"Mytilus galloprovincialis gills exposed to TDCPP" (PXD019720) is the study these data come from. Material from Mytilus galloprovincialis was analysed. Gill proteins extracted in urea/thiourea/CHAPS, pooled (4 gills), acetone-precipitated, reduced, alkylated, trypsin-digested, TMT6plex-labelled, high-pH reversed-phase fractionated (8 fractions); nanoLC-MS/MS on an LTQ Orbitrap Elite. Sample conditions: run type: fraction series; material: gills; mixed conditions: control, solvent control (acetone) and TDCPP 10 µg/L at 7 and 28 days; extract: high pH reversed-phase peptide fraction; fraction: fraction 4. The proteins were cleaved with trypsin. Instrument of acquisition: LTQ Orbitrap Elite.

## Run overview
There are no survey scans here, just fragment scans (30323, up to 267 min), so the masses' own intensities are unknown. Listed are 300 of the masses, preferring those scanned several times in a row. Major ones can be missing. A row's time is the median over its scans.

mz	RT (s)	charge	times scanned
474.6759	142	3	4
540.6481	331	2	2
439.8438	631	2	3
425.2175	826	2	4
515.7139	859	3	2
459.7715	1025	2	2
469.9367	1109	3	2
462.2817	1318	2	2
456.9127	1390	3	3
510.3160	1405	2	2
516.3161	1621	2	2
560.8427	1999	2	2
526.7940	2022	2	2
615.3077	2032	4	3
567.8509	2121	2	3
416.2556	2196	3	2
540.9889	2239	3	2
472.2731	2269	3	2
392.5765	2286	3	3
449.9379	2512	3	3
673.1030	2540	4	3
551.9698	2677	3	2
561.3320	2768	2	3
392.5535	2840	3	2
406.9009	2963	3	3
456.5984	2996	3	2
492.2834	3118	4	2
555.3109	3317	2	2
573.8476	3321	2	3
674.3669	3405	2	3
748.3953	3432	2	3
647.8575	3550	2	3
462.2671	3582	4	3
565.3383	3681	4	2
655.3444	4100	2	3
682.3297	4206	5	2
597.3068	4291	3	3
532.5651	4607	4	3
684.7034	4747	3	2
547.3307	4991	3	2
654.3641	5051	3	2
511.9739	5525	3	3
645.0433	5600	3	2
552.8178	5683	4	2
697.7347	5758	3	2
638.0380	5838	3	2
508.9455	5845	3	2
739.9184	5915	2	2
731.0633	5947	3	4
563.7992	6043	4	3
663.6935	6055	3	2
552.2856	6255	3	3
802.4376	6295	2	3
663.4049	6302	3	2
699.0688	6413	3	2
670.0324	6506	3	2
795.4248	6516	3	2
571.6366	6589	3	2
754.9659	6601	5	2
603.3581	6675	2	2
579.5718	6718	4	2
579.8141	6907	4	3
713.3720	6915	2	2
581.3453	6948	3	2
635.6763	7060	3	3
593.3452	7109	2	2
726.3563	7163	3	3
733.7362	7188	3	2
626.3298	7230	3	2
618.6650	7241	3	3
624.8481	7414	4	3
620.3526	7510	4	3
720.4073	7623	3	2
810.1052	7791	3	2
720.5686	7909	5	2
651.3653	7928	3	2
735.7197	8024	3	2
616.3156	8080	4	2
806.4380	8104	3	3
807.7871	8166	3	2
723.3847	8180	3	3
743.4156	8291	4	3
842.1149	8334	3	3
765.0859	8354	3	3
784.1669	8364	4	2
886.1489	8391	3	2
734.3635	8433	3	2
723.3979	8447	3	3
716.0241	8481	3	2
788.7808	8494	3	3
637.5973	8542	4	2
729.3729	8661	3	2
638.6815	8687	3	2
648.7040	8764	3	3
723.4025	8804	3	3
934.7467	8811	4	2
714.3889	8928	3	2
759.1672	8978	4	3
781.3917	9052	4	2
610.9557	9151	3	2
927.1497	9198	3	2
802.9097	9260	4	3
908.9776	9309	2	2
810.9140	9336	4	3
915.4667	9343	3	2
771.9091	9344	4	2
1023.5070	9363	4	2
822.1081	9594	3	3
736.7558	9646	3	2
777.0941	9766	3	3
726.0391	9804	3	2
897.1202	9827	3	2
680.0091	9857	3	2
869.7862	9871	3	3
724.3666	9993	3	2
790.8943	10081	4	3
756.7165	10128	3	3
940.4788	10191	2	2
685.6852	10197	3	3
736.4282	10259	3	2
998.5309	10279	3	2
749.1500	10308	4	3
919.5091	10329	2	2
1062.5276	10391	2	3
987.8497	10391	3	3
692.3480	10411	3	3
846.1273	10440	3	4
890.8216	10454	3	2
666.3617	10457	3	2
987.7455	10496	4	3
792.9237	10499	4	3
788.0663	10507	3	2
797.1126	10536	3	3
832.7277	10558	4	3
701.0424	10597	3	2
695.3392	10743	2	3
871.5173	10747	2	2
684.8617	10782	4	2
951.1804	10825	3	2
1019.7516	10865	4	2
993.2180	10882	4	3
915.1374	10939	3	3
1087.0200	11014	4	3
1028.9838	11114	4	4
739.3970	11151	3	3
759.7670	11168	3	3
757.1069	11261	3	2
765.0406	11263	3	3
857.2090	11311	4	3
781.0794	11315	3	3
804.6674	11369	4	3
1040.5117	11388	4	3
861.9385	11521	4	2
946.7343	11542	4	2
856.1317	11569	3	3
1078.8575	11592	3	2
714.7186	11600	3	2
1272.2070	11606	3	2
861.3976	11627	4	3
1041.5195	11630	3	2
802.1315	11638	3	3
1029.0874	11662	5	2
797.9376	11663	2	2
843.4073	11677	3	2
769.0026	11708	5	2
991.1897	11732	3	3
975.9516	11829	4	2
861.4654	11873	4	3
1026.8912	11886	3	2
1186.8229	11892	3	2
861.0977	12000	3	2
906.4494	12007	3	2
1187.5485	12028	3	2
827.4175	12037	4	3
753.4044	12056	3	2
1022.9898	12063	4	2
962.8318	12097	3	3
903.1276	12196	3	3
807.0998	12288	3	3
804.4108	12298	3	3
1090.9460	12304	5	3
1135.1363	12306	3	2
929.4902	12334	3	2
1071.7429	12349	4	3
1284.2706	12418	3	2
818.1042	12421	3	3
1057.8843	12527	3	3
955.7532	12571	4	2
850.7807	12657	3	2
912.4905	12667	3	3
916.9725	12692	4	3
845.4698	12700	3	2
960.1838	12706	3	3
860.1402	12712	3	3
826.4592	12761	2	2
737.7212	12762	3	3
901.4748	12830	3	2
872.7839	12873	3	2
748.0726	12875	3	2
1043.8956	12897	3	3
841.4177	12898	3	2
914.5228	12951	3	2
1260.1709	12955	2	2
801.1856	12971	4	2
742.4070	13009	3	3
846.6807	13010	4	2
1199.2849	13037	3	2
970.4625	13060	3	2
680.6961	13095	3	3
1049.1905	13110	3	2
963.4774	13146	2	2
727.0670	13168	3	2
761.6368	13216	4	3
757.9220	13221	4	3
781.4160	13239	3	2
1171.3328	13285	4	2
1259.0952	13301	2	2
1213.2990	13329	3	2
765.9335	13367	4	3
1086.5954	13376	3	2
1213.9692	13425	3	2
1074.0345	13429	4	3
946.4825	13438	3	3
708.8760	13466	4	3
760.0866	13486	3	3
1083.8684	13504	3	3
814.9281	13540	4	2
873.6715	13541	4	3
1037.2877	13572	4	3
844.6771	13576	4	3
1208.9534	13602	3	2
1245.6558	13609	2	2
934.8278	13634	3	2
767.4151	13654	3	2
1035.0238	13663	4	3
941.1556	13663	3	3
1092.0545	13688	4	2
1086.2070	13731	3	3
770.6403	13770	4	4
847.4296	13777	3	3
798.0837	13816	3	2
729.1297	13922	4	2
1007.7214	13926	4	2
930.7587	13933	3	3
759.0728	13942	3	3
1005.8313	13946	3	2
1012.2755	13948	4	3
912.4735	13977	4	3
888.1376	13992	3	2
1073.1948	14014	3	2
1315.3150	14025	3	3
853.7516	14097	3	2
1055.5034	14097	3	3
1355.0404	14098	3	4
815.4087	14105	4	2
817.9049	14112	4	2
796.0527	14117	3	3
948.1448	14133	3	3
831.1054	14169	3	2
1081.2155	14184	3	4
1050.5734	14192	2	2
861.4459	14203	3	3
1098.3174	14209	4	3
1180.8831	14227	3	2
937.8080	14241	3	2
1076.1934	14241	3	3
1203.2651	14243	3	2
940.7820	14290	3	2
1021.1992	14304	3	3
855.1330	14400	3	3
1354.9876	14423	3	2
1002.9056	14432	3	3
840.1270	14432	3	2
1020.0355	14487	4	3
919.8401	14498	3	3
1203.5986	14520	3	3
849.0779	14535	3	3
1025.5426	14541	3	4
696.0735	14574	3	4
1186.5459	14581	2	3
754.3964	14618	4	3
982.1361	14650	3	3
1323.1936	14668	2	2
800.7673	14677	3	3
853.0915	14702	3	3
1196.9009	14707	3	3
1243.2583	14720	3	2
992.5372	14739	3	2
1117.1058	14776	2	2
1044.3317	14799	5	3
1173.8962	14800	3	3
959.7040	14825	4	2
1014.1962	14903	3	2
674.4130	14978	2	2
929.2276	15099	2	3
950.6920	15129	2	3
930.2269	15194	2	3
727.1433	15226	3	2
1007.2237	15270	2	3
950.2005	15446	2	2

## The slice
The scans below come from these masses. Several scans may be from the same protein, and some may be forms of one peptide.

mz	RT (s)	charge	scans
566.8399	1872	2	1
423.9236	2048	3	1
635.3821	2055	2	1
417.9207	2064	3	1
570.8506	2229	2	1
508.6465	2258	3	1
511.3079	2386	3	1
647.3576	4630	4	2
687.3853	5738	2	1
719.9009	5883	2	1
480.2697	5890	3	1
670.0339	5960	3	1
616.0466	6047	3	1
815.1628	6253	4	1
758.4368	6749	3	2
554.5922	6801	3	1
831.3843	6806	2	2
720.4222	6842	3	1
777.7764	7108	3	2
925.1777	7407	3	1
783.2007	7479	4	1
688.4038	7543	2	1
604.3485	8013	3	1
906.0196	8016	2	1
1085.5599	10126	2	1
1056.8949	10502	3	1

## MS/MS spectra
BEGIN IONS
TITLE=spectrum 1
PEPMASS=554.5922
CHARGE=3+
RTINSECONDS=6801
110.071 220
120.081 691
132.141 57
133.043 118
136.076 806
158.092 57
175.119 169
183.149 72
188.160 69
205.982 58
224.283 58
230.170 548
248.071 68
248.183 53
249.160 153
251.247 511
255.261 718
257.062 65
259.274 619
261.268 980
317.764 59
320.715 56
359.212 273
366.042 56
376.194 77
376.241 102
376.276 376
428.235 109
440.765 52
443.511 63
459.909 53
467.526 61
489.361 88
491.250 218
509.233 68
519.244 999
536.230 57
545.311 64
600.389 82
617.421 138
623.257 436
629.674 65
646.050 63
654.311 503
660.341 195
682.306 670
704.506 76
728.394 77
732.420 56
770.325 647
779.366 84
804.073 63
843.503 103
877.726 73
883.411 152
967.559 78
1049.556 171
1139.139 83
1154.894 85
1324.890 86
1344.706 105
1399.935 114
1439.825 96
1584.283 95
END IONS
Identified fragments: y1 +R = 175.119, y3 +SN = 376.194, y4 +C(+57.02) = 536.230, y5 +S = 623.257, y6 +F = 770.325, y7 +L = 883.411, b1 +(+229.16)-E = 359.212, b2 +C(+57.02) = 519.244, b3 +Y = 682.306, b4 +P = 779.366, y1-17 = 158.092, a2 = 491.250, a3 = 654.311, internal SC(+57.02) = 248.071, imm F = 120.081, imm C(cam) = 133.043, imm Y = 136.076, cleaved tag = 230.170
Best hit: (+229.16)-EC(+57.02)YPLFSC(+57.02)SNR [0.99]
Source protein: DUF19 domain-containing protein (MGAL_10B086064, A0A8B6DBC4)

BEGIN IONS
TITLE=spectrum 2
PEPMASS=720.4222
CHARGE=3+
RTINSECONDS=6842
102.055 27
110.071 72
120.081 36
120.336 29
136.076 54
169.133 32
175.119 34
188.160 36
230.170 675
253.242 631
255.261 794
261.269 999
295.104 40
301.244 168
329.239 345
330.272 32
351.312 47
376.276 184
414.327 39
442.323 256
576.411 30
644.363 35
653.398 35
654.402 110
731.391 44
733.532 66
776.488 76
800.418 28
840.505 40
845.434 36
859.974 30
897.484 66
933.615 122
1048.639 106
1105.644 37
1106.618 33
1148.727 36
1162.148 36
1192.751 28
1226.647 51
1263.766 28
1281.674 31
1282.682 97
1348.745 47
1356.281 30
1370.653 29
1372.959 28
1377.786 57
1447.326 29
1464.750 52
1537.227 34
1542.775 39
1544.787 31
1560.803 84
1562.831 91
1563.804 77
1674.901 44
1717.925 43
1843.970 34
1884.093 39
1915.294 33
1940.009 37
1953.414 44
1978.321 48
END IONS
Identified fragments: y1 +K(+229.16) = 376.276, y2 +K(+229.16) = 733.532, y4 +AE = 933.615, y5 +D = 1048.639, y8 +DTL = 1377.786, y11 +PDQ = 1717.925, b1 +(+229.16)-V = 329.239, b2 +L = 442.323, b4 +PD = 654.402, b6 +QD = 897.484, b9 +TLD = 1226.647, a1 = 301.244, a2 = 414.327, imm E = 102.055, cleaved tag = 230.170
Best hit: (+229.16)-VLPDQDTLDAEK(+229.16)K(+229.16) [0.99]
Source protein: Thymosin beta (MGAL_10B004180, A0A8B6DFA7)

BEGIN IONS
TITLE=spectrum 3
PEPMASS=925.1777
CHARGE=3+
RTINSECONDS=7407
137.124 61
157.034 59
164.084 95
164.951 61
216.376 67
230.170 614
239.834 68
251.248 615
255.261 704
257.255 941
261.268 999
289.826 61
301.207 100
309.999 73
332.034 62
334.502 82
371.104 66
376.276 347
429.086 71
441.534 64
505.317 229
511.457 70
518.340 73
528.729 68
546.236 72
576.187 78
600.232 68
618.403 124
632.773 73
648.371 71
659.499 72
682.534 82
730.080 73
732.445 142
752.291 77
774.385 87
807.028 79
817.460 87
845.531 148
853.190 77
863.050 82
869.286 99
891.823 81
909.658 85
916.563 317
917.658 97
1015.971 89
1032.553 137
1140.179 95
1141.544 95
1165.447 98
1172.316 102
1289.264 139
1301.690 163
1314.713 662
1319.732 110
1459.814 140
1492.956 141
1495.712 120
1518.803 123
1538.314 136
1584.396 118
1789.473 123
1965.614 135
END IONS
Identified fragments: y1 +K(+229.16) = 376.276, y2 +E = 505.317, y3 +L = 618.403, y4 +N = 732.445, y5 +I = 845.531, y6 +A = 916.563, y10 = 1314.713, b1 +(+229.16)-A = 301.207, b5 = 774.385, b9 = 1459.814, cleaved tag = 230.170
Best hit: (+229.16)-ANTEEK(+229.16)NTLPDADAINLEK(+229.16) [0.99]
Source protein: a variant or close relative of Thymosin beta (MGAL_10B004180, A0A8B6DFA7)

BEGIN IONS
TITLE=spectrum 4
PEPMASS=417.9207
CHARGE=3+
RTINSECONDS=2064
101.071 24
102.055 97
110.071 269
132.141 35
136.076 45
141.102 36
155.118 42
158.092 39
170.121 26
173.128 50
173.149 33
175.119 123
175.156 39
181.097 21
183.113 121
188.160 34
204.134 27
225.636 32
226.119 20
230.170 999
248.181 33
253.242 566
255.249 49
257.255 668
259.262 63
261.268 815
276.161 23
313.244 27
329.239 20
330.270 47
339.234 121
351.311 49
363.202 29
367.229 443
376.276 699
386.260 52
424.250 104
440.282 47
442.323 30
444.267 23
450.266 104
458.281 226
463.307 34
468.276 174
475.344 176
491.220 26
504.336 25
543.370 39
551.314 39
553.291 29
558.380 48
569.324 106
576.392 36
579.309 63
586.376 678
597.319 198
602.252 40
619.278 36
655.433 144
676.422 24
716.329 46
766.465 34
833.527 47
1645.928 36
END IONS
Identified fragments: y1 +K(+229.16) = 376.276, y2 +V = 475.344, y3 +T(-18.01) = 558.380, y4 +P = 655.433, b1 +(+229.16)-H = 367.229, b2 +T = 468.276, b3 +E = 597.319, y5-18 = 766.465, b2-18 = 450.266, b2-18^2 = 225.636, b3-18 = 579.309, a1 = 339.234, a2 = 440.282, a3 = 569.324, imm E = 102.055, imm H = 110.071, cleaved tag = 230.170
Best hit: (+229.16)-HTEPT(-18.01)VK(+229.16) [0.80]
Source protein: Thymosin beta (MGAL_10B004180, A0A8B6DFA7), if the peptide is right

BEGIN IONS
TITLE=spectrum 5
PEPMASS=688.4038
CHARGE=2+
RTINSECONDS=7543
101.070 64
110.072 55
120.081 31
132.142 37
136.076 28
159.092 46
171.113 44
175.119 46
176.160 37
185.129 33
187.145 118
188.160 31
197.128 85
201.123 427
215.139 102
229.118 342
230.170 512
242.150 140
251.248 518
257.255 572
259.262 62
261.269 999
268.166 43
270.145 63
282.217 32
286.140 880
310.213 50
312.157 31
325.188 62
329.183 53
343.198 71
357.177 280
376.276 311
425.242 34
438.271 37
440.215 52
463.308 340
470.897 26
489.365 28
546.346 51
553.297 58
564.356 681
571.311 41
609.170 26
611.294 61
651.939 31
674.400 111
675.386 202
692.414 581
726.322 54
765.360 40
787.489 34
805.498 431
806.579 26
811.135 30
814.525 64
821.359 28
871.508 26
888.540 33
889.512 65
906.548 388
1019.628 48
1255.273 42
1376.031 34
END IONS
Identified fragments: y1 +K(+229.16) = 376.276, y2 +S = 463.308, y3 +T = 564.356, y4 +Q = 692.414, y5 +L = 805.498, y6 +T = 906.548, y7 +L = 1019.628, b2 +DL = 229.118, b3 +G = 286.140, b4 +A = 357.177, b6 +LT = 571.311, y3-18 = 546.346, y4-18 = 674.400, y4-17 = 675.386, y5-18 = 787.489, y6-18 = 888.540, y6-17 = 889.512, b6-18 = 553.297, a2 = 201.123, a4 = 329.183, internal LG = 171.113, internal AL = 185.129, internal LT-28 = 187.145, internal LT-18 = 197.128, internal LT = 215.139, internal LQ = 242.150, internal TLQ-18 = 325.188, internal TLQ = 343.198, imm Q = 101.070, cleaved tag = 230.170
Best hit: DLGALTLQTSK(+229.16) [0.99]
Source protein: Profilin (MGAL_10B041021, A0A8B6FT25)

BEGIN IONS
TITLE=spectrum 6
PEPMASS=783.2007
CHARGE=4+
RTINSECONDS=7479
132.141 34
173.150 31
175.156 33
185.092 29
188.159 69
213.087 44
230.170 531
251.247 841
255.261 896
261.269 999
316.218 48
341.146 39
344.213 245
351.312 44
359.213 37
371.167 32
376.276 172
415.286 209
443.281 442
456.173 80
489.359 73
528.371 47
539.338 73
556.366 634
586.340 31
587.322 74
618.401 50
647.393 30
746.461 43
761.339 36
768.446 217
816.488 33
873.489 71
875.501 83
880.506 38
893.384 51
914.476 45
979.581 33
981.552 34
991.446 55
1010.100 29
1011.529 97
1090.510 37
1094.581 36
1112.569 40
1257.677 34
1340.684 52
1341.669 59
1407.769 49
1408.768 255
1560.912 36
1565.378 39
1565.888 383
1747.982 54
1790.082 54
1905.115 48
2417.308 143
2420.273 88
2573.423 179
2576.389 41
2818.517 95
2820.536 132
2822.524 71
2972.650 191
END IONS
Identified fragments: y1 +K(+229.16) = 376.276, y2 +L = 489.359, y3 +E = 618.401, y4 +Q = 746.461, y5 +E = 875.501, y9 = 1790.082, y10 +D = 1905.115, b1 +(+229.16)-N = 344.213, b2 +V = 443.281, b3 +L = 556.366, b5 +PD = 768.446, b7 +QD = 1011.529, b8 +T = 1112.569, b10 +LD = 1340.684, b3-17 = 539.338, a1 = 316.218, a2 = 415.286, a3 = 528.371, internal PDQ = 341.146, internal PDQD = 456.173, cleaved tag = 230.170
Best hit: (+229.16)-NVLPDQDTLDAEK(+229.16)K(+229.16)EQELK(+229.16) [0.99]
Source protein: Thymosin beta (MGAL_10B004180, A0A8B6DFA7)

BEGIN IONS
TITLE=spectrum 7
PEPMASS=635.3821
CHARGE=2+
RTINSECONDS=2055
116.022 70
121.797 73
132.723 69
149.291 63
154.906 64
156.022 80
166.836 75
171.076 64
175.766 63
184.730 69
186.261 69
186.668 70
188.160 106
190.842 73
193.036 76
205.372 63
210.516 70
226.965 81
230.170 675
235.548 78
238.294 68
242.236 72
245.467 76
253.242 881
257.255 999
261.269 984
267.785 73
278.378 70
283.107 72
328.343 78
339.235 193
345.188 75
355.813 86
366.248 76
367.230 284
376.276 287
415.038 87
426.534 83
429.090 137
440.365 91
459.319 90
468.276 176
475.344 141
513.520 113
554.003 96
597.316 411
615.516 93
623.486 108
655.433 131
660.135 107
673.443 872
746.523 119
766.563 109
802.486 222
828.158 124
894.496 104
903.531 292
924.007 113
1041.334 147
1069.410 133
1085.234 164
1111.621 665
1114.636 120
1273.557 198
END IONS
Identified fragments: y1 +K(+229.16) = 376.276, y2 +V = 475.344, y4 +PT = 673.443, y5 +E = 802.486, y6 +T = 903.531, b1 +(+229.16)-H = 367.230, b2 +T = 468.276, b3 +E = 597.316, b6 +PTV = 894.496, y4-18 = 655.433, a1 = 339.235, cleaved tag = 230.170
Best hit: (+229.16)-HTEPTVK(+229.16) [0.90]
Source protein: Thymosin beta (MGAL_10B004180, A0A8B6DFA7)

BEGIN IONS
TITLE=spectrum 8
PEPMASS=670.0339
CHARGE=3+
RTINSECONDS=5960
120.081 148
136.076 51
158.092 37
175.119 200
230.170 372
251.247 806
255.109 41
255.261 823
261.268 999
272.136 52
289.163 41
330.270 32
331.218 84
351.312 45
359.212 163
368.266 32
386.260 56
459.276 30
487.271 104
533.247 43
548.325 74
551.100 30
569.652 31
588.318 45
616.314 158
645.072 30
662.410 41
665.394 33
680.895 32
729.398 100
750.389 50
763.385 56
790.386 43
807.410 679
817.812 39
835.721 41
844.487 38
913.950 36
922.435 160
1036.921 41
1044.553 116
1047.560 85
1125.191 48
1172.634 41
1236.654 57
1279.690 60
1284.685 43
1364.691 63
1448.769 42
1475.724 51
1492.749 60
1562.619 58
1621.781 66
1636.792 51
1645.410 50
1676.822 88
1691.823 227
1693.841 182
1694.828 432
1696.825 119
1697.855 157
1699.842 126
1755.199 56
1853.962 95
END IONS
Identified fragments: y1 +R = 175.119, y2 +N = 289.163, y6 = 750.389, y7 +G = 807.410, y8 +D = 922.435, y9 +K(+229.16) = 1279.690, b1 +(+229.16)-E = 359.212, b2 +Q = 487.271, b3 +E = 616.314, b4 +L = 729.398, y1-17 = 158.092, y2-17 = 272.136, y4-17 = 533.247, y7-17 = 790.386, a1 = 331.218, a2 = 459.276, a3 = 588.318, imm F = 120.081, cleaved tag = 230.170
Best hit: (+229.16)-EQELK(+229.16)DGVTNFNR [0.99]
Source protein: Thymosin beta (MGAL_10B004180, A0A8B6DFA7)

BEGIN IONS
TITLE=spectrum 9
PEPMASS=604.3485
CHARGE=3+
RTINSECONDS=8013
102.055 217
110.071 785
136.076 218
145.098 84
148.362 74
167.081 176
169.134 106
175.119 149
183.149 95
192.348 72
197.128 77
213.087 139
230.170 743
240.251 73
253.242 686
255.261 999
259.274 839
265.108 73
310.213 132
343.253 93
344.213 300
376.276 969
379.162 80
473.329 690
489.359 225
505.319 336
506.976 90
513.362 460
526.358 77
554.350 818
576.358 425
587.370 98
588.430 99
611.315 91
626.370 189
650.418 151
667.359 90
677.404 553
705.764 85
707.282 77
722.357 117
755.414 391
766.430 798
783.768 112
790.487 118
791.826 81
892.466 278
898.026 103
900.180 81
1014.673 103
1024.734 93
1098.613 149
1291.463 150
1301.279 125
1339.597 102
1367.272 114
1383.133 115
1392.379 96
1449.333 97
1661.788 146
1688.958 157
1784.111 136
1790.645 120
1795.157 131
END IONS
Identified fragments: y1 +K(+229.16) = 376.276, y2 +E = 505.319, y3 +A = 576.358, y4 +T = 677.404, y5 +I = 790.487, b1 +(+229.16)-N = 344.213, b3 +PL = 554.350, b5 +PD = 766.430, a3 = 526.358, imm E = 102.055, cleaved tag = 230.170
Best hit: (+229.16)-NPLPDPSAITAEK(+229.16) [0.99]
Source protein: Thymosin beta (MGAL_10B004180, A0A8B6DFA7)

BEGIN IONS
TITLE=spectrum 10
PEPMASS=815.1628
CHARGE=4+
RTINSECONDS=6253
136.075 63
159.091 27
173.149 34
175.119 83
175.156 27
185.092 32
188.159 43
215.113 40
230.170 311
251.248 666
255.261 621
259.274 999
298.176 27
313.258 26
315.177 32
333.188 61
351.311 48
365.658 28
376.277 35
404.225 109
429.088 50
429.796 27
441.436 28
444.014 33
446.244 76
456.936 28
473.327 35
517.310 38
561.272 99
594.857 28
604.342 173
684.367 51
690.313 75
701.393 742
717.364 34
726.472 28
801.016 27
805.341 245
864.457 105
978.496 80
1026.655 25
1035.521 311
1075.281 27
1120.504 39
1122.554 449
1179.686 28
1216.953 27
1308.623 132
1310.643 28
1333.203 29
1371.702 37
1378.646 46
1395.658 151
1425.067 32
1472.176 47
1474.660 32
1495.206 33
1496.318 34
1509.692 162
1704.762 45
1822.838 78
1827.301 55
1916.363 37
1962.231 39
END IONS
Identified fragments: y1 +R = 175.119, y3 +TG = 333.188, y4 +A = 404.225, y5 +I = 517.310, y6 +S = 604.342, y7 +P = 701.393, y8 +Y = 864.457, y9 +N = 978.496, y10 +G = 1035.521, y11 +S = 1122.554, y12 +W = 1308.623, y13 +S = 1395.658, b2 +(+229.16)-TD = 446.244, b3 +D = 561.272, b4 +E = 690.313, b5 +D = 805.341, y2-17 = 215.113, y3-18 = 315.177, y7-17 = 684.367, y13-17 = 1378.646, internal PS = 185.092, internal PSI = 298.176, internal DEDK(+229.16) = 717.364, imm Y = 136.075, imm W = 159.091, cleaved tag = 230.170
Best hit: (+229.16)-TDDEDK(+229.16)DNK(+229.16)NSWSGNYPSIATGR [0.99]
Source protein: Apextrin C-terminal domain-containing protein (MGAL_10B026679, A0A8B6EPD9)

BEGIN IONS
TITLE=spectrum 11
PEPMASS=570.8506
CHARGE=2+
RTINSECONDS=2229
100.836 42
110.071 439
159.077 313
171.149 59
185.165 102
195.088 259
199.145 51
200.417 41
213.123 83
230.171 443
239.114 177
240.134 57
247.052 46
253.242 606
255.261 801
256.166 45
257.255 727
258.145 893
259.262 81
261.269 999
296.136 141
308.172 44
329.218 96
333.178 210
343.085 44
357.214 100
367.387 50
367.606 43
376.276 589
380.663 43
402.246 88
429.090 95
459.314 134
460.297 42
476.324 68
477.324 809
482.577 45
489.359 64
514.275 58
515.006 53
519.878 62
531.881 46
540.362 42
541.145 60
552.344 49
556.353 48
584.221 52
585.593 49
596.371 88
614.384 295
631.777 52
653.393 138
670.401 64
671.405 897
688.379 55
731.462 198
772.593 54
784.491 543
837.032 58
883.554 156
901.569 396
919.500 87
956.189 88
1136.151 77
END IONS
Identified fragments: y1 +K(+229.16) = 376.276, y2 +T = 477.324, y3 +H = 614.384, y4 +G = 671.405, y5 +I = 784.491, y6 +V = 883.554, b2 +TG = 159.077, b3 +V = 258.145, b4 +V = 357.214, y2-18 = 459.314, y2-17 = 460.297, y3-18 = 596.371, y4-18 = 653.393, b3-18 = 240.134, a4 = 329.218, internal VV-28 = 171.149, internal GH = 195.088, internal VV = 199.145, internal HT = 239.114, internal GVV = 256.166, internal GHT = 296.136, internal IGH = 308.172, imm H = 110.071, cleaved tag = 230.171
Best hit: TGVVIGHTK(+229.16) [0.99]
Source protein: Profilin (MGAL_10B041021, A0A8B6FT25)

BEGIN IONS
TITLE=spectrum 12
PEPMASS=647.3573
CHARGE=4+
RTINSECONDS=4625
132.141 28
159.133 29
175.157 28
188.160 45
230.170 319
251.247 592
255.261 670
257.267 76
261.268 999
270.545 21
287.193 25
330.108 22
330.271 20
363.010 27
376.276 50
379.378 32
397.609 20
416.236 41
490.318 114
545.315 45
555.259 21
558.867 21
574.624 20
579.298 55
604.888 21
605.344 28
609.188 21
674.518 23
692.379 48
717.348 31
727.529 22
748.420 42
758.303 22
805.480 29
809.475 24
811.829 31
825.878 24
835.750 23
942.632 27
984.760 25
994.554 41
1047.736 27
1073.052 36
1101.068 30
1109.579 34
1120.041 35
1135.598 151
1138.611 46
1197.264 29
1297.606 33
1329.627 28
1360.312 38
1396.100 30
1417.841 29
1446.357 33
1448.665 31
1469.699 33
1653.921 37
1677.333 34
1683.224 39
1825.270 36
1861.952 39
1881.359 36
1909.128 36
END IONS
Identified fragments: y1 +K(+229.16) = 376.276, y2 +N = 490.318, y3 +D = 605.344, b1 +(+229.16)-G = 287.193, b2 +E = 416.236, b3 +Y = 579.298, b4 +I = 692.379, cleaved tag = 230.170
Best hit: (+229.16)-GEYIK(+229.16)TDDEDK(+229.16)DNK(+229.16) [0.90]
Source protein: Apextrin C-terminal domain-containing protein (MGAL_10B026679, A0A8B6EPD9)

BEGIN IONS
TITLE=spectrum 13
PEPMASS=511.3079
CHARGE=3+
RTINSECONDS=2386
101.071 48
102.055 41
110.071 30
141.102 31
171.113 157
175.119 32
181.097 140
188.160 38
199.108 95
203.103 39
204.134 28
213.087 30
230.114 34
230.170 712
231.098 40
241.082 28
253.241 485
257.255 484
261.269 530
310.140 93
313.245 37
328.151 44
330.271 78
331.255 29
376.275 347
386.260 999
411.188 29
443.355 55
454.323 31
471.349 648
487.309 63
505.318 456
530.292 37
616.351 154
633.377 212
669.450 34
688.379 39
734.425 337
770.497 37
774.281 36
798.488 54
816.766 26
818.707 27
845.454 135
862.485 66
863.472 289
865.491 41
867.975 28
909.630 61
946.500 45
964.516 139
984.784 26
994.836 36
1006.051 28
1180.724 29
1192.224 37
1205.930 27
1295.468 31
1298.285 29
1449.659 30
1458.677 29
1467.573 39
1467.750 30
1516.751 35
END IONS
Identified fragments: y1 +K(+229.16) = 376.275, y2 +E = 505.318, y3 +Q = 633.377, y4 +T = 734.425, y5 +E = 863.472, y6 +T = 964.516, b2 +LK(+229.16) = 471.349, b4 +PT = 669.450, b5 +E = 798.488, y2-18 = 487.309, y3-17 = 616.351, y5-18 = 845.454, y6-18 = 946.500, b2-17 = 454.323, a2 = 443.355, a5 = 770.497, internal PTE-18 = 310.140, internal PTE = 328.151, imm Q = 101.071, imm E = 102.055, cleaved tag = 230.170
Best hit: LK(+229.16)PTETQEK(+229.16) [0.99]
Source protein: Thymosin beta (MGAL_10B004180, A0A8B6DFA7)

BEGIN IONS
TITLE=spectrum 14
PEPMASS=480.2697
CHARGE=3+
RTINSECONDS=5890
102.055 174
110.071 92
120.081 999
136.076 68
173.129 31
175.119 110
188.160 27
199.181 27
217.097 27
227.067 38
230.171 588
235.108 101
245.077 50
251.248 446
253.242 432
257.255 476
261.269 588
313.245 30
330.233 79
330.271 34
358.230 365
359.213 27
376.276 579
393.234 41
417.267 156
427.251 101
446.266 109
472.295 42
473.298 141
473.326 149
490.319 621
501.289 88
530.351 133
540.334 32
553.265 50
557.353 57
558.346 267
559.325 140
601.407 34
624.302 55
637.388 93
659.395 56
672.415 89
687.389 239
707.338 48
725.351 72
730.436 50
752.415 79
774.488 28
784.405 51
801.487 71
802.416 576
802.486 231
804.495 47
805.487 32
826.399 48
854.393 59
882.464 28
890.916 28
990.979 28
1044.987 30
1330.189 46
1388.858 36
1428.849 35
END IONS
Identified fragments: y1 +K(+229.16) = 376.276, y2 +N = 490.319, y3 +F = 637.388, y4 +D = 752.415, b1 +(+229.16)-Q = 358.230, b3 +SI = 558.346, b4 +E = 687.389, b5 +D = 802.416, y2-17 = 473.298, b2-18 = 427.251, b3-18 = 540.334, b5-18 = 784.405, a1 = 330.233, a2 = 417.267, a3 = 530.351, a4 = 659.395, internal ED-18 = 227.067, internal ED = 245.077, imm E = 102.055, imm F = 120.081, cleaved tag = 230.171
Best hit: (+229.16)-QSIEDFNK(+229.16) [0.99]
Source protein: Thymosin beta (MGAL_10B004180, A0A8B6DFA7)

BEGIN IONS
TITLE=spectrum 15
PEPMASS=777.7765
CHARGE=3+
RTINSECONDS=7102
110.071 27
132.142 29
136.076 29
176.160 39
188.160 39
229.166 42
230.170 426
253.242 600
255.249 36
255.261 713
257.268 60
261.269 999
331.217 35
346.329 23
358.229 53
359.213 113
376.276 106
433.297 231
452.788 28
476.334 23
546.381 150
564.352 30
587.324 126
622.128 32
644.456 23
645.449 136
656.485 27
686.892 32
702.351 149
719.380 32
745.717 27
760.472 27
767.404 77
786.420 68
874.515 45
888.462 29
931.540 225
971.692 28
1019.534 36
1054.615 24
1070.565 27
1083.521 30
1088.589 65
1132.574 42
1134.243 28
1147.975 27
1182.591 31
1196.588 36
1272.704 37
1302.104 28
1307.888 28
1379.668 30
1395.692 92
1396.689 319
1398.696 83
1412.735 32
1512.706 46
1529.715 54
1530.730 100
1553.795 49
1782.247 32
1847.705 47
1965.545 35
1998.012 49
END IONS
Identified fragments: y1 +K(+229.16) = 376.276, y2 +G = 433.297, y3 +I = 546.381, y4 +V = 645.449, y5 +D = 760.472, y6 +N = 874.515, y7 +G = 931.540, y10 +NNI = 1272.704, b1 +(+229.16)-E = 359.213, b3 +LD = 587.324, b4 +D = 702.351, b10^2 = 786.420, a1 = 331.217, cleaved tag = 230.170
Best hit: (+229.16)-ELDDK(+229.16)NNIGNDVIGK(+229.16) [0.99]
Source protein: IQ motif and ankyrin repeat domain-containing protein (MGAL_10B043420, A0A8B6H684)

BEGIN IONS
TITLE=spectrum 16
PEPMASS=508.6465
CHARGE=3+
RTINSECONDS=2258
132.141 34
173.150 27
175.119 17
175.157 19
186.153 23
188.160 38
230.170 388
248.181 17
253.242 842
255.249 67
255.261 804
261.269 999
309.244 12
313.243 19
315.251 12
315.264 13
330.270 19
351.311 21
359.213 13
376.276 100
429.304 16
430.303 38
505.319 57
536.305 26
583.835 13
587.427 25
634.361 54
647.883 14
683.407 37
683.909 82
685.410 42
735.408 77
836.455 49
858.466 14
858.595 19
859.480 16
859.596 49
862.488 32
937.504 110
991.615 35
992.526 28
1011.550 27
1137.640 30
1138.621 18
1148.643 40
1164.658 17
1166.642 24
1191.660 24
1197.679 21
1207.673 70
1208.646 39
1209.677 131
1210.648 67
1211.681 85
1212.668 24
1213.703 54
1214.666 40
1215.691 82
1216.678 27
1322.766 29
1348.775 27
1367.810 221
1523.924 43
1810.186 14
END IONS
Identified fragments: y1 +K(+229.16) = 376.276, y2 +E = 505.319, y3 +E = 634.361, y4 +T = 735.408, y5 +T = 836.455, y6 +T = 937.504, b1 +(+229.16)-K(+229.16) = 587.427, precursor = 1523.924, cleaved tag = 230.170
Best hit: (+229.16)-K(+229.16)TTTEEK(+229.16) [0.90]
Source protein: Thymosin beta (MGAL_10B004180, A0A8B6DFA7)

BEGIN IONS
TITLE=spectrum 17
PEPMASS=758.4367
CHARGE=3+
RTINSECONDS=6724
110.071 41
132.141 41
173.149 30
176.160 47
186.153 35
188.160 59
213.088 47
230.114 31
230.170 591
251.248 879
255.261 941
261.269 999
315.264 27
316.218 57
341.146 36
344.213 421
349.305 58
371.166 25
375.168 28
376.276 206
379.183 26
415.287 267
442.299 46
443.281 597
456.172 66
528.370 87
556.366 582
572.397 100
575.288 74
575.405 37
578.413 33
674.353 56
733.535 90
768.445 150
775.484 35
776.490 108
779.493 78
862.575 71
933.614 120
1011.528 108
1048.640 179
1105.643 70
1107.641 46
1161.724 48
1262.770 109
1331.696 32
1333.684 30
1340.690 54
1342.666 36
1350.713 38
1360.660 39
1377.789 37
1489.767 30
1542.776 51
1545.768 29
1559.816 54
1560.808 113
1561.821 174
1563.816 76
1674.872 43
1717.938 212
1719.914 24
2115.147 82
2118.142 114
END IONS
Against scan 2, this peptide measures about 114.04 Da heavier. Recurring here: that scan's y1, y2, y4, y5, y8 and y11. Moved by the same mass: that scan's b1 to 443.281 (b2 here), b2 to 556.366 (b3 here), b4 to 768.445 (b5 here), b6 to 1011.528 (b7 here), b9 to 1340.690 (b10 here).
Identified fragments: y1 +K(+229.16) = 376.276, y2 +K(+229.16) = 733.535, y3 +E = 862.575, y4 +A = 933.614, y5 +D = 1048.640, y6 +L = 1161.724, y7 +T = 1262.770, y8 +D = 1377.789, y11 +PDQ = 1717.938, b1 +(+229.16)-N = 344.213, b2 +V = 443.281, b3 +L = 556.366, b5 +PD = 768.445, b7 +QD = 1011.528, b10 +TLD = 1340.690, a1 = 316.218, a2 = 415.287, a3 = 528.370, internal PDQ = 341.146, internal PDQD = 456.172, cleaved tag = 230.170
Best hit: (+229.16)-NVLPDQDTLDAEK(+229.16)K(+229.16) [0.99]
Source protein: Thymosin beta (MGAL_10B004180, A0A8B6DFA7)

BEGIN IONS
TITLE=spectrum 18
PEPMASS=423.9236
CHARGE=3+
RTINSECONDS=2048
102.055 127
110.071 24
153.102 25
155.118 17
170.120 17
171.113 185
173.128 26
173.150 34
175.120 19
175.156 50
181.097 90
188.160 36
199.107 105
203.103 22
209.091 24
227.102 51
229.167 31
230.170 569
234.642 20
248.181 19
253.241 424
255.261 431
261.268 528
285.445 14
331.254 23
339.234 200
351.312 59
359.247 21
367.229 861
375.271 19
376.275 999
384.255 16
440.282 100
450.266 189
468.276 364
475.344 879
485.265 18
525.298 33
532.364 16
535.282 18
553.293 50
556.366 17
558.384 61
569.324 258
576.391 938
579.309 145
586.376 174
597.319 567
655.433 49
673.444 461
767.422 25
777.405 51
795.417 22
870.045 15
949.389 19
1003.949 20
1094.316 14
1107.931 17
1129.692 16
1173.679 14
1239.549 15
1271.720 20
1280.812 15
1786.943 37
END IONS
Same neutral mass as scan 7, at another charge and at about the same time. Recurring here: that scan's b1, b2, b3, y1, y2 and y4.
Identified fragments: y1 +K(+229.16) = 376.275, y2 +V = 475.344, y3 +T = 576.391, y4 +P = 673.444, b1 +(+229.16)-H = 367.229, b2 +T = 468.276, b2^2 = 234.642, b3 +E = 597.319, b5 +PT = 795.417, y1-17 = 359.247, y3-18 = 558.384, y4-18 = 655.433, b2-18 = 450.266, b3-18 = 579.309, b5-18 = 777.405, a1 = 339.234, a2 = 440.282, a3 = 569.324, a5 = 767.422, internal PT-28 = 171.113, internal PT-18 = 181.097, internal PT = 199.107, internal EP-18 = 209.091, internal EP = 227.102, imm E = 102.055, imm H = 110.071, cleaved tag = 230.170
Best hit: (+229.16)-HTEPTVK(+229.16) [0.99]
Source protein: Thymosin beta (MGAL_10B004180, A0A8B6DFA7)

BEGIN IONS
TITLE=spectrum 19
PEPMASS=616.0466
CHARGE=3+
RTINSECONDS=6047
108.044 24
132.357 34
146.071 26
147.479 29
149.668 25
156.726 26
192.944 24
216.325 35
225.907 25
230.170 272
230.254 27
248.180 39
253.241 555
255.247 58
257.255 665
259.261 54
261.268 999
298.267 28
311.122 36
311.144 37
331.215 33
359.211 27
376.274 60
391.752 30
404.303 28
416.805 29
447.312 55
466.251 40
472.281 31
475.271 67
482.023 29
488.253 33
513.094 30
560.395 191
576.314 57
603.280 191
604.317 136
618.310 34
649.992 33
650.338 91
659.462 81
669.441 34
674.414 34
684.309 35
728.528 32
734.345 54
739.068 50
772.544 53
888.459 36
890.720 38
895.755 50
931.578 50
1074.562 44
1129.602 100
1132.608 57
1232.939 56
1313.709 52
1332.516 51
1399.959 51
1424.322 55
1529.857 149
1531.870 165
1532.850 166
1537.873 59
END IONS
Identified fragments: y1 +K(+229.16) = 376.274, y2 +A = 447.312, y3 +L = 560.395, y4 +V = 659.462, y5 +L = 772.544, b1 +(+229.16)-E = 359.211, b2 +E = 488.253, b3 +D = 603.280, a1 = 331.215, cleaved tag = 230.170
Best hit: (+229.16)-EEDNK(+229.16)LVLAK(+229.16) [0.90]
Source protein: Profilin (MGAL_10B041021, A0A8B6FT25)

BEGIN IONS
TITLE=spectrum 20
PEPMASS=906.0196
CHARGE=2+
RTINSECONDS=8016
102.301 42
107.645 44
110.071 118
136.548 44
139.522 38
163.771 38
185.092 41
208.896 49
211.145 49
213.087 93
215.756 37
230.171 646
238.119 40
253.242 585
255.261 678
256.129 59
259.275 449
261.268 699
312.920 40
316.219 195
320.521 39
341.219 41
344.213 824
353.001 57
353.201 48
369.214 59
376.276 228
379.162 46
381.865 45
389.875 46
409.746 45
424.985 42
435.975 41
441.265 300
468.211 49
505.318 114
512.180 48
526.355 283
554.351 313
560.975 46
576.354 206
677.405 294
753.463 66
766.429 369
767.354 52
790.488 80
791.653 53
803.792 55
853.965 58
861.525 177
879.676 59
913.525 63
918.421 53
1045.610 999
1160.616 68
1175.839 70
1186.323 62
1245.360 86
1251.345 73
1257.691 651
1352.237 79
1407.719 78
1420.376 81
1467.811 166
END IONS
Same neutral mass as scan 9, in a different charge state and at about the same time. The peaks in common include that scan's b1, b3, b5, y1, y2, y3, y4 and y5.
Identified fragments: y1 +K(+229.16) = 376.276, y2 +E = 505.318, y3 +A = 576.354, y4 +T = 677.405, y5 +I = 790.488, y6 +A = 861.525, y8 +PS = 1045.610, y10 +PD = 1257.691, b1 +(+229.16)-N = 344.213, b2 +P = 441.265, b3 +L = 554.351, b5 +PD = 766.429, a1 = 316.219, a3 = 526.355, internal PS = 185.092, internal PL = 211.145, internal PD = 213.087, internal PSA-18 = 238.119, internal PSA = 256.129, internal PSAI = 369.214, internal PDPSA = 468.211, cleaved tag = 230.171
Best hit: (+229.16)-NPLPDPSAITAEK(+229.16) [0.99]
Source protein: Thymosin beta (MGAL_10B004180, A0A8B6DFA7)

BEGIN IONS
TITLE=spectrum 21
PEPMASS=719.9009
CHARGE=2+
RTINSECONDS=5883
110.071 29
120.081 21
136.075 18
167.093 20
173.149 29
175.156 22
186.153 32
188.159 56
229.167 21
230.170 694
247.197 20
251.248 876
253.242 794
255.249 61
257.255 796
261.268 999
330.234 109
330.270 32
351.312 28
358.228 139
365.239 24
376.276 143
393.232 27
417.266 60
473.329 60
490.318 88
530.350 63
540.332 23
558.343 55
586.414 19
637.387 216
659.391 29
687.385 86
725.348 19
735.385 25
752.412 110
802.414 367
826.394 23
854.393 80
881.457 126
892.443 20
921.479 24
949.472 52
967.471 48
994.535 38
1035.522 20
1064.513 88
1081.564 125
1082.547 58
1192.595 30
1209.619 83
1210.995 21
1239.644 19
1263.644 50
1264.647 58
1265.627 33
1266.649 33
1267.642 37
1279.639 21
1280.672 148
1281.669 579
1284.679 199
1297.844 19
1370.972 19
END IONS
Same neutral mass as scan 14, at another charge and at about the same time. The peaks in common include that scan's b1, b3, b4, b5, y1, y2, y3 and y4.
Identified fragments: y1 +K(+229.16) = 376.276, y2 +N = 490.318, y3 +F = 637.387, y4 +D = 752.412, y5 +E = 881.457, y6 +I = 994.535, y7 +S = 1081.564, b1 +(+229.16)-Q = 358.228, b3 +SI = 558.343, b4 +E = 687.385, b5 +D = 802.414, b6 +F = 949.472, y4-17 = 735.385, b3-18 = 540.332, a1 = 330.234, a2 = 417.266, a3 = 530.350, a4 = 659.391, imm F = 120.081, cleaved tag = 230.170
Best hit: (+229.16)-QSIEDFNK(+229.16) [0.99]
Source protein: Thymosin beta (MGAL_10B004180, A0A8B6DFA7)

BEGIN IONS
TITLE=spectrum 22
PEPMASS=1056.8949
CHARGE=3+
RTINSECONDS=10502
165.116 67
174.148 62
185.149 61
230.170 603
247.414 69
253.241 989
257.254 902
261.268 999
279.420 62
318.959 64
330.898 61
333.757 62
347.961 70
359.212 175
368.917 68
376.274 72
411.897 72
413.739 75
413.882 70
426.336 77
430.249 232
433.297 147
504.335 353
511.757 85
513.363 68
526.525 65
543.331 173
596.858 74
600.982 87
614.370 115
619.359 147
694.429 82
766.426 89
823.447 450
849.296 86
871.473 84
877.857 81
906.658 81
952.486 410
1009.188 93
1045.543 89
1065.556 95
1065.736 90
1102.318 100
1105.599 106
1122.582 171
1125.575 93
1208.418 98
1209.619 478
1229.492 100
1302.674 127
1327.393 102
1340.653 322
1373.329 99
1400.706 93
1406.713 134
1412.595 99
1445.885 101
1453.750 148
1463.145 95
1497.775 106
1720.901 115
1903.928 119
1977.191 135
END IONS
Identified fragments: y1 +K(+229.16) = 376.274, y2 +G = 433.297, y3 +A = 504.335, y4 +D = 619.359, y5 +F = 766.426, y6 +G = 823.447, y7 +E = 952.486, y9 +GI = 1122.582, y10 +S = 1209.619, y11 +M = 1340.653, y12 +L = 1453.750, b1 +(+229.16)-E = 359.212, b2 +A = 430.249, b3 +I = 543.331, b4 +A = 614.370, b6 +QE = 871.473, cleaved tag = 230.170
Best hit: (+229.16)-EAIAQEK(+229.16)TEQELMSGIEGFDAGK(+229.16) [0.99]
Source protein: Thymosin beta (MGAL_10B004180, A0A8B6DFA7)

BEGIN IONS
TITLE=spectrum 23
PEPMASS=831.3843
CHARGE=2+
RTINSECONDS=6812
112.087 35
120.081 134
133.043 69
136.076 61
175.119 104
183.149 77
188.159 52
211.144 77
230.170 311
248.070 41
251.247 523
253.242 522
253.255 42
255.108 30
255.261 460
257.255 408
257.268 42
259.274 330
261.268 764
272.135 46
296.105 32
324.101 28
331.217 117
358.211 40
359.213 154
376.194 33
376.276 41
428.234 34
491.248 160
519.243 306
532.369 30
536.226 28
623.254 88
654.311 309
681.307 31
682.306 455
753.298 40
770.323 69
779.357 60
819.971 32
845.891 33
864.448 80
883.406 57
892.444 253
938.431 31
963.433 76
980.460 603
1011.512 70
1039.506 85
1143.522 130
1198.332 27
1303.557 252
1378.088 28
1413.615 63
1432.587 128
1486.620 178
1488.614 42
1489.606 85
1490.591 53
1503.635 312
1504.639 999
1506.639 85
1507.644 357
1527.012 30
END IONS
The same neutral mass as scan 1, in a different charge state and at about the same time. The peaks in common include scan 1's b3, b4, y1, y3, y4, y5, y6 and y7.
Identified fragments: y1 +R = 175.119, y3 +SN = 376.194, y4 +C(+57.02) = 536.226, y5 +S = 623.254, y6 +F = 770.323, y7 +L = 883.406, y8 +P = 980.460, y9 +Y = 1143.522, y10 +C(+57.02) = 1303.557, b1 +(+229.16)-E = 359.213, b2 +C(+57.02) = 519.243, b3 +Y = 682.306, b4 +P = 779.357, b5 +L = 892.444, b6 +F = 1039.506, y2-17 = 272.135, y6-17 = 753.298, y8-17 = 963.433, a1 = 331.217, a2 = 491.248, a3 = 654.311, a5 = 864.448, a6 = 1011.512, internal PLF = 358.211, imm R-17 = 112.087, imm F = 120.081, imm C(cam) = 133.043, imm Y = 136.076, cleaved tag = 230.170
Best hit: (+229.16)-EC(+57.02)YPLFSC(+57.02)SNR [0.99]
Source protein: DUF19 domain-containing protein (MGAL_10B086064, A0A8B6DBC4)

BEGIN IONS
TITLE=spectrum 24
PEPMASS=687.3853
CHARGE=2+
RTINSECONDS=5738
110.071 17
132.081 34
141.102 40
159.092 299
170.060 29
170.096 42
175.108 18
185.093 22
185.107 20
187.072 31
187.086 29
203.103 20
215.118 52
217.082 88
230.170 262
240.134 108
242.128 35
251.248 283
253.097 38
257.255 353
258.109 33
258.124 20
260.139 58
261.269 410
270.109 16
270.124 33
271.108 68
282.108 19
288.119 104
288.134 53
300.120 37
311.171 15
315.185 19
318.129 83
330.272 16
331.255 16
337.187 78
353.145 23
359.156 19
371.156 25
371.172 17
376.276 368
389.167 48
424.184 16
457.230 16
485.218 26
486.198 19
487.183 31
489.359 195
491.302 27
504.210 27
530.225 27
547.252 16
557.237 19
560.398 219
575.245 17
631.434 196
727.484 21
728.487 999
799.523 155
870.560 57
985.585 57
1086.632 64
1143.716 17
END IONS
Identified fragments: y1 +K(+229.16) = 376.276, y2 +I = 489.359, y3 +A = 560.398, y4 +A = 631.434, y5 +P = 728.487, y6 +A = 799.523, y7 +A = 870.560, y8 +D = 985.585, y9 +T = 1086.632, b2 +WT = 288.134, b4 +TD = 504.210, b5 +A = 575.245, b2-18 = 270.124, b3-18 = 371.172, b4-18 = 486.198, b5-18 = 557.237, a2 = 260.139, a5 = 547.252, internal TT-28 = 175.108, internal TT-18 = 185.093, internal DA = 187.072, internal TT = 203.103, internal TD = 217.082, internal AAP = 240.134, internal DAA = 258.109, internal TDA-18 = 270.109, internal TDA = 288.119, internal TTD-18 = 300.120, internal AAPA = 311.171, internal TTD = 318.129, internal TDAA = 359.156, internal TTDA = 389.167, imm W = 159.092, cleaved tag = 230.170
Best hit: WTTDAAPAAIK(+229.16) [0.99]
Source protein: Profilin (MGAL_10B041021, A0A8B6FT25)

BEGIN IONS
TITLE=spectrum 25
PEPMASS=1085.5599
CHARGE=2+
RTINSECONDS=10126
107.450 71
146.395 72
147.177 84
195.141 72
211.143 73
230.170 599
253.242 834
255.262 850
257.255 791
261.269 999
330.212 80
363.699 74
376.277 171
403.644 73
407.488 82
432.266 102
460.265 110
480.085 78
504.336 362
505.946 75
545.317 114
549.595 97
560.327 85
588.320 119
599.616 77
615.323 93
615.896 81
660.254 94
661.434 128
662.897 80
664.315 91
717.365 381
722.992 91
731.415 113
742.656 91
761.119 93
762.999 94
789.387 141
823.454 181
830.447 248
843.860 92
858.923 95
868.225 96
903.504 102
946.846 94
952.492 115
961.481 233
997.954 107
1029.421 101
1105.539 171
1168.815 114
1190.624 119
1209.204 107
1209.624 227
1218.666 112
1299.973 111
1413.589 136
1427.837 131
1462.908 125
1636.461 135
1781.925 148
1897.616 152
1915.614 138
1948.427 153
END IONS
Compared with scan 22, the neutral mass is about 998.56 Da lighter. Recurring here: that scan's y1, y3, y6, y7 and y10.
Identified fragments: y1 +K(+229.16) = 376.277, y3 +AG = 504.336, y6 +GFD = 823.454, y7 +E = 952.492, y10 +SGI = 1209.624, b2 +(+229.16)-TE = 460.265, b3 +Q = 588.320, b4 +E = 717.365, b5 +L = 830.447, b6 +M = 961.481, b8 +SG = 1105.539, a2 = 432.266, a3 = 560.327, cleaved tag = 230.170
Best hit: (+229.16)-TEQELMSGIEGFDAGK(+229.16) [0.99]
Source protein: Thymosin beta (MGAL_10B004180, A0A8B6DFA7)

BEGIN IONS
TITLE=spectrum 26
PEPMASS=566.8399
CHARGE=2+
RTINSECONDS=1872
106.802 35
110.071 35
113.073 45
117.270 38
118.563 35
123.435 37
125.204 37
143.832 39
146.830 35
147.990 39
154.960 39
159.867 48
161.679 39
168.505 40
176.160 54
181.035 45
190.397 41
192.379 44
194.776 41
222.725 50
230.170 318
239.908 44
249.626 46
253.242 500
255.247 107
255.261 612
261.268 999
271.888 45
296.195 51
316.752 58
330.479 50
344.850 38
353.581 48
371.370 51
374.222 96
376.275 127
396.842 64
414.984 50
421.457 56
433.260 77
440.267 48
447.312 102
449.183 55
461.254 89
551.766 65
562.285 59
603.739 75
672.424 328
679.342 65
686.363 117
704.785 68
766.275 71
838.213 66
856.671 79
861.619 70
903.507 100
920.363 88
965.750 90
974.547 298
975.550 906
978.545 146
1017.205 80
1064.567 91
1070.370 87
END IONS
Identified fragments: y1 +K(+229.16) = 376.275, y2 +A = 447.312, y4 +PQ = 672.424, b2 +(+229.16)-GS = 374.222, b3 +S = 461.254, b5 +PQ = 686.363, a3 = 433.260, cleaved tag = 230.170
Best hit: (+229.16)-GSSPQAK(+229.16) [0.85]
Source protein: LRRCT domain-containing protein (MGAL_10B069031, A0A8B6BKV3)

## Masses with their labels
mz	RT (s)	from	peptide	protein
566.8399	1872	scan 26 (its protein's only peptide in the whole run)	(+229.16)-GSSPQAK(+229.16)	LRRCT domain-containing protein (A0A8B6BKV3) (rests on one peptide)
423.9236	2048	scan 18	(+229.16)-HTEPTVK(+229.16)	Thymosin beta (A0A8B6DFA7)
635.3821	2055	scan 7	(+229.16)-HTEPTVK(+229.16)	Thymosin beta (A0A8B6DFA7)
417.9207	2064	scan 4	(+229.16)-HTEPT(-18.01)VK(+229.16) (uncertain)	Thymosin beta (A0A8B6DFA7), if the peptide is right
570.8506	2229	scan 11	TGVVIGHTK(+229.16)	Profilin (A0A8B6FT25)
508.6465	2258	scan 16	(+229.16)-K(+229.16)TTTEEK(+229.16)	Thymosin beta (A0A8B6DFA7)
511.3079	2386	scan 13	LK(+229.16)PTETQEK(+229.16)	Thymosin beta (A0A8B6DFA7)
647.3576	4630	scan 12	(+229.16)-GEYIK(+229.16)TDDEDK(+229.16)DNK(+229.16)	Apextrin C-terminal domain-containing protein (A0A8B6EPD9)
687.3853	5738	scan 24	WTTDAAPAAIK(+229.16)	Profilin (A0A8B6FT25)
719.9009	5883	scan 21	(+229.16)-QSIEDFNK(+229.16)	Thymosin beta (A0A8B6DFA7)
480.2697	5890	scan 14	(+229.16)-QSIEDFNK(+229.16)	Thymosin beta (A0A8B6DFA7)
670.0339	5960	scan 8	(+229.16)-EQELK(+229.16)DGVTNFNR	Thymosin beta (A0A8B6DFA7)
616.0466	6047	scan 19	(+229.16)-EEDNK(+229.16)LVLAK(+229.16)	Profilin (A0A8B6FT25)
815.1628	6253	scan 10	(+229.16)-TDDEDK(+229.16)DNK(+229.16)NSWSGNYPSIATGR	Apextrin C-terminal domain-containing protein (A0A8B6EPD9)
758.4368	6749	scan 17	(+229.16)-NVLPDQDTLDAEK(+229.16)K(+229.16)	Thymosin beta (A0A8B6DFA7)
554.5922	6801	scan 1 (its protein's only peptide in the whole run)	(+229.16)-EC(+57.02)YPLFSC(+57.02)SNR	DUF19 domain-containing protein (A0A8B6DBC4) (rests on one peptide)
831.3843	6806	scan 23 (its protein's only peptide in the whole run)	(+229.16)-EC(+57.02)YPLFSC(+57.02)SNR	DUF19 domain-containing protein (A0A8B6DBC4) (rests on one peptide)
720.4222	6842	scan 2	(+229.16)-VLPDQDTLDAEK(+229.16)K(+229.16)	Thymosin beta (A0A8B6DFA7)
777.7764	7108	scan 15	(+229.16)-ELDDK(+229.16)NNIGNDVIGK(+229.16)	IQ motif and ankyrin repeat domain-containing protein (A0A8B6H684)
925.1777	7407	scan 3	(+229.16)-ANTEEK(+229.16)NTLPDADAINLEK(+229.16)	a variant or close relative of Thymosin beta (A0A8B6DFA7)
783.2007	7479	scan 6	(+229.16)-NVLPDQDTLDAEK(+229.16)K(+229.16)EQELK(+229.16)	Thymosin beta (A0A8B6DFA7)
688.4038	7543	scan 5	DLGALTLQTSK(+229.16)	Profilin (A0A8B6FT25)
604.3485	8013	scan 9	(+229.16)-NPLPDPSAITAEK(+229.16)	Thymosin beta (A0A8B6DFA7)
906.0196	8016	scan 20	(+229.16)-NPLPDPSAITAEK(+229.16)	Thymosin beta (A0A8B6DFA7)
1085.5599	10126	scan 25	(+229.16)-TEQELMSGIEGFDAGK(+229.16)	Thymosin beta (A0A8B6DFA7)
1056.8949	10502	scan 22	(+229.16)-EAIAQEK(+229.16)TEQELMSGIEGFDAGK(+229.16)	Thymosin beta (A0A8B6DFA7)

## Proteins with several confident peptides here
- Scans 2, 3, 6, 7, 8, 9, 13, 14, 16, 17, 18, 20, 21, 22 and 25: 12 peptides of Thymosin beta (MGAL_10B004180, A0A8B6DFA7) or of its close relatives. Scan 4 may belong here too.
- Scans 5, 11, 19 and 24: 4 peptides of Profilin (MGAL_10B041021, A0A8B6FT25). These scans cover residues 36-46, 84-93 and 96-115 of its 139 residues.
- Scans 10 and 12: 2 peptides of Apextrin C-terminal domain-containing protein (MGAL_10B026679, A0A8B6EPD9). These scans cover residues 186-213 of its 223 residues.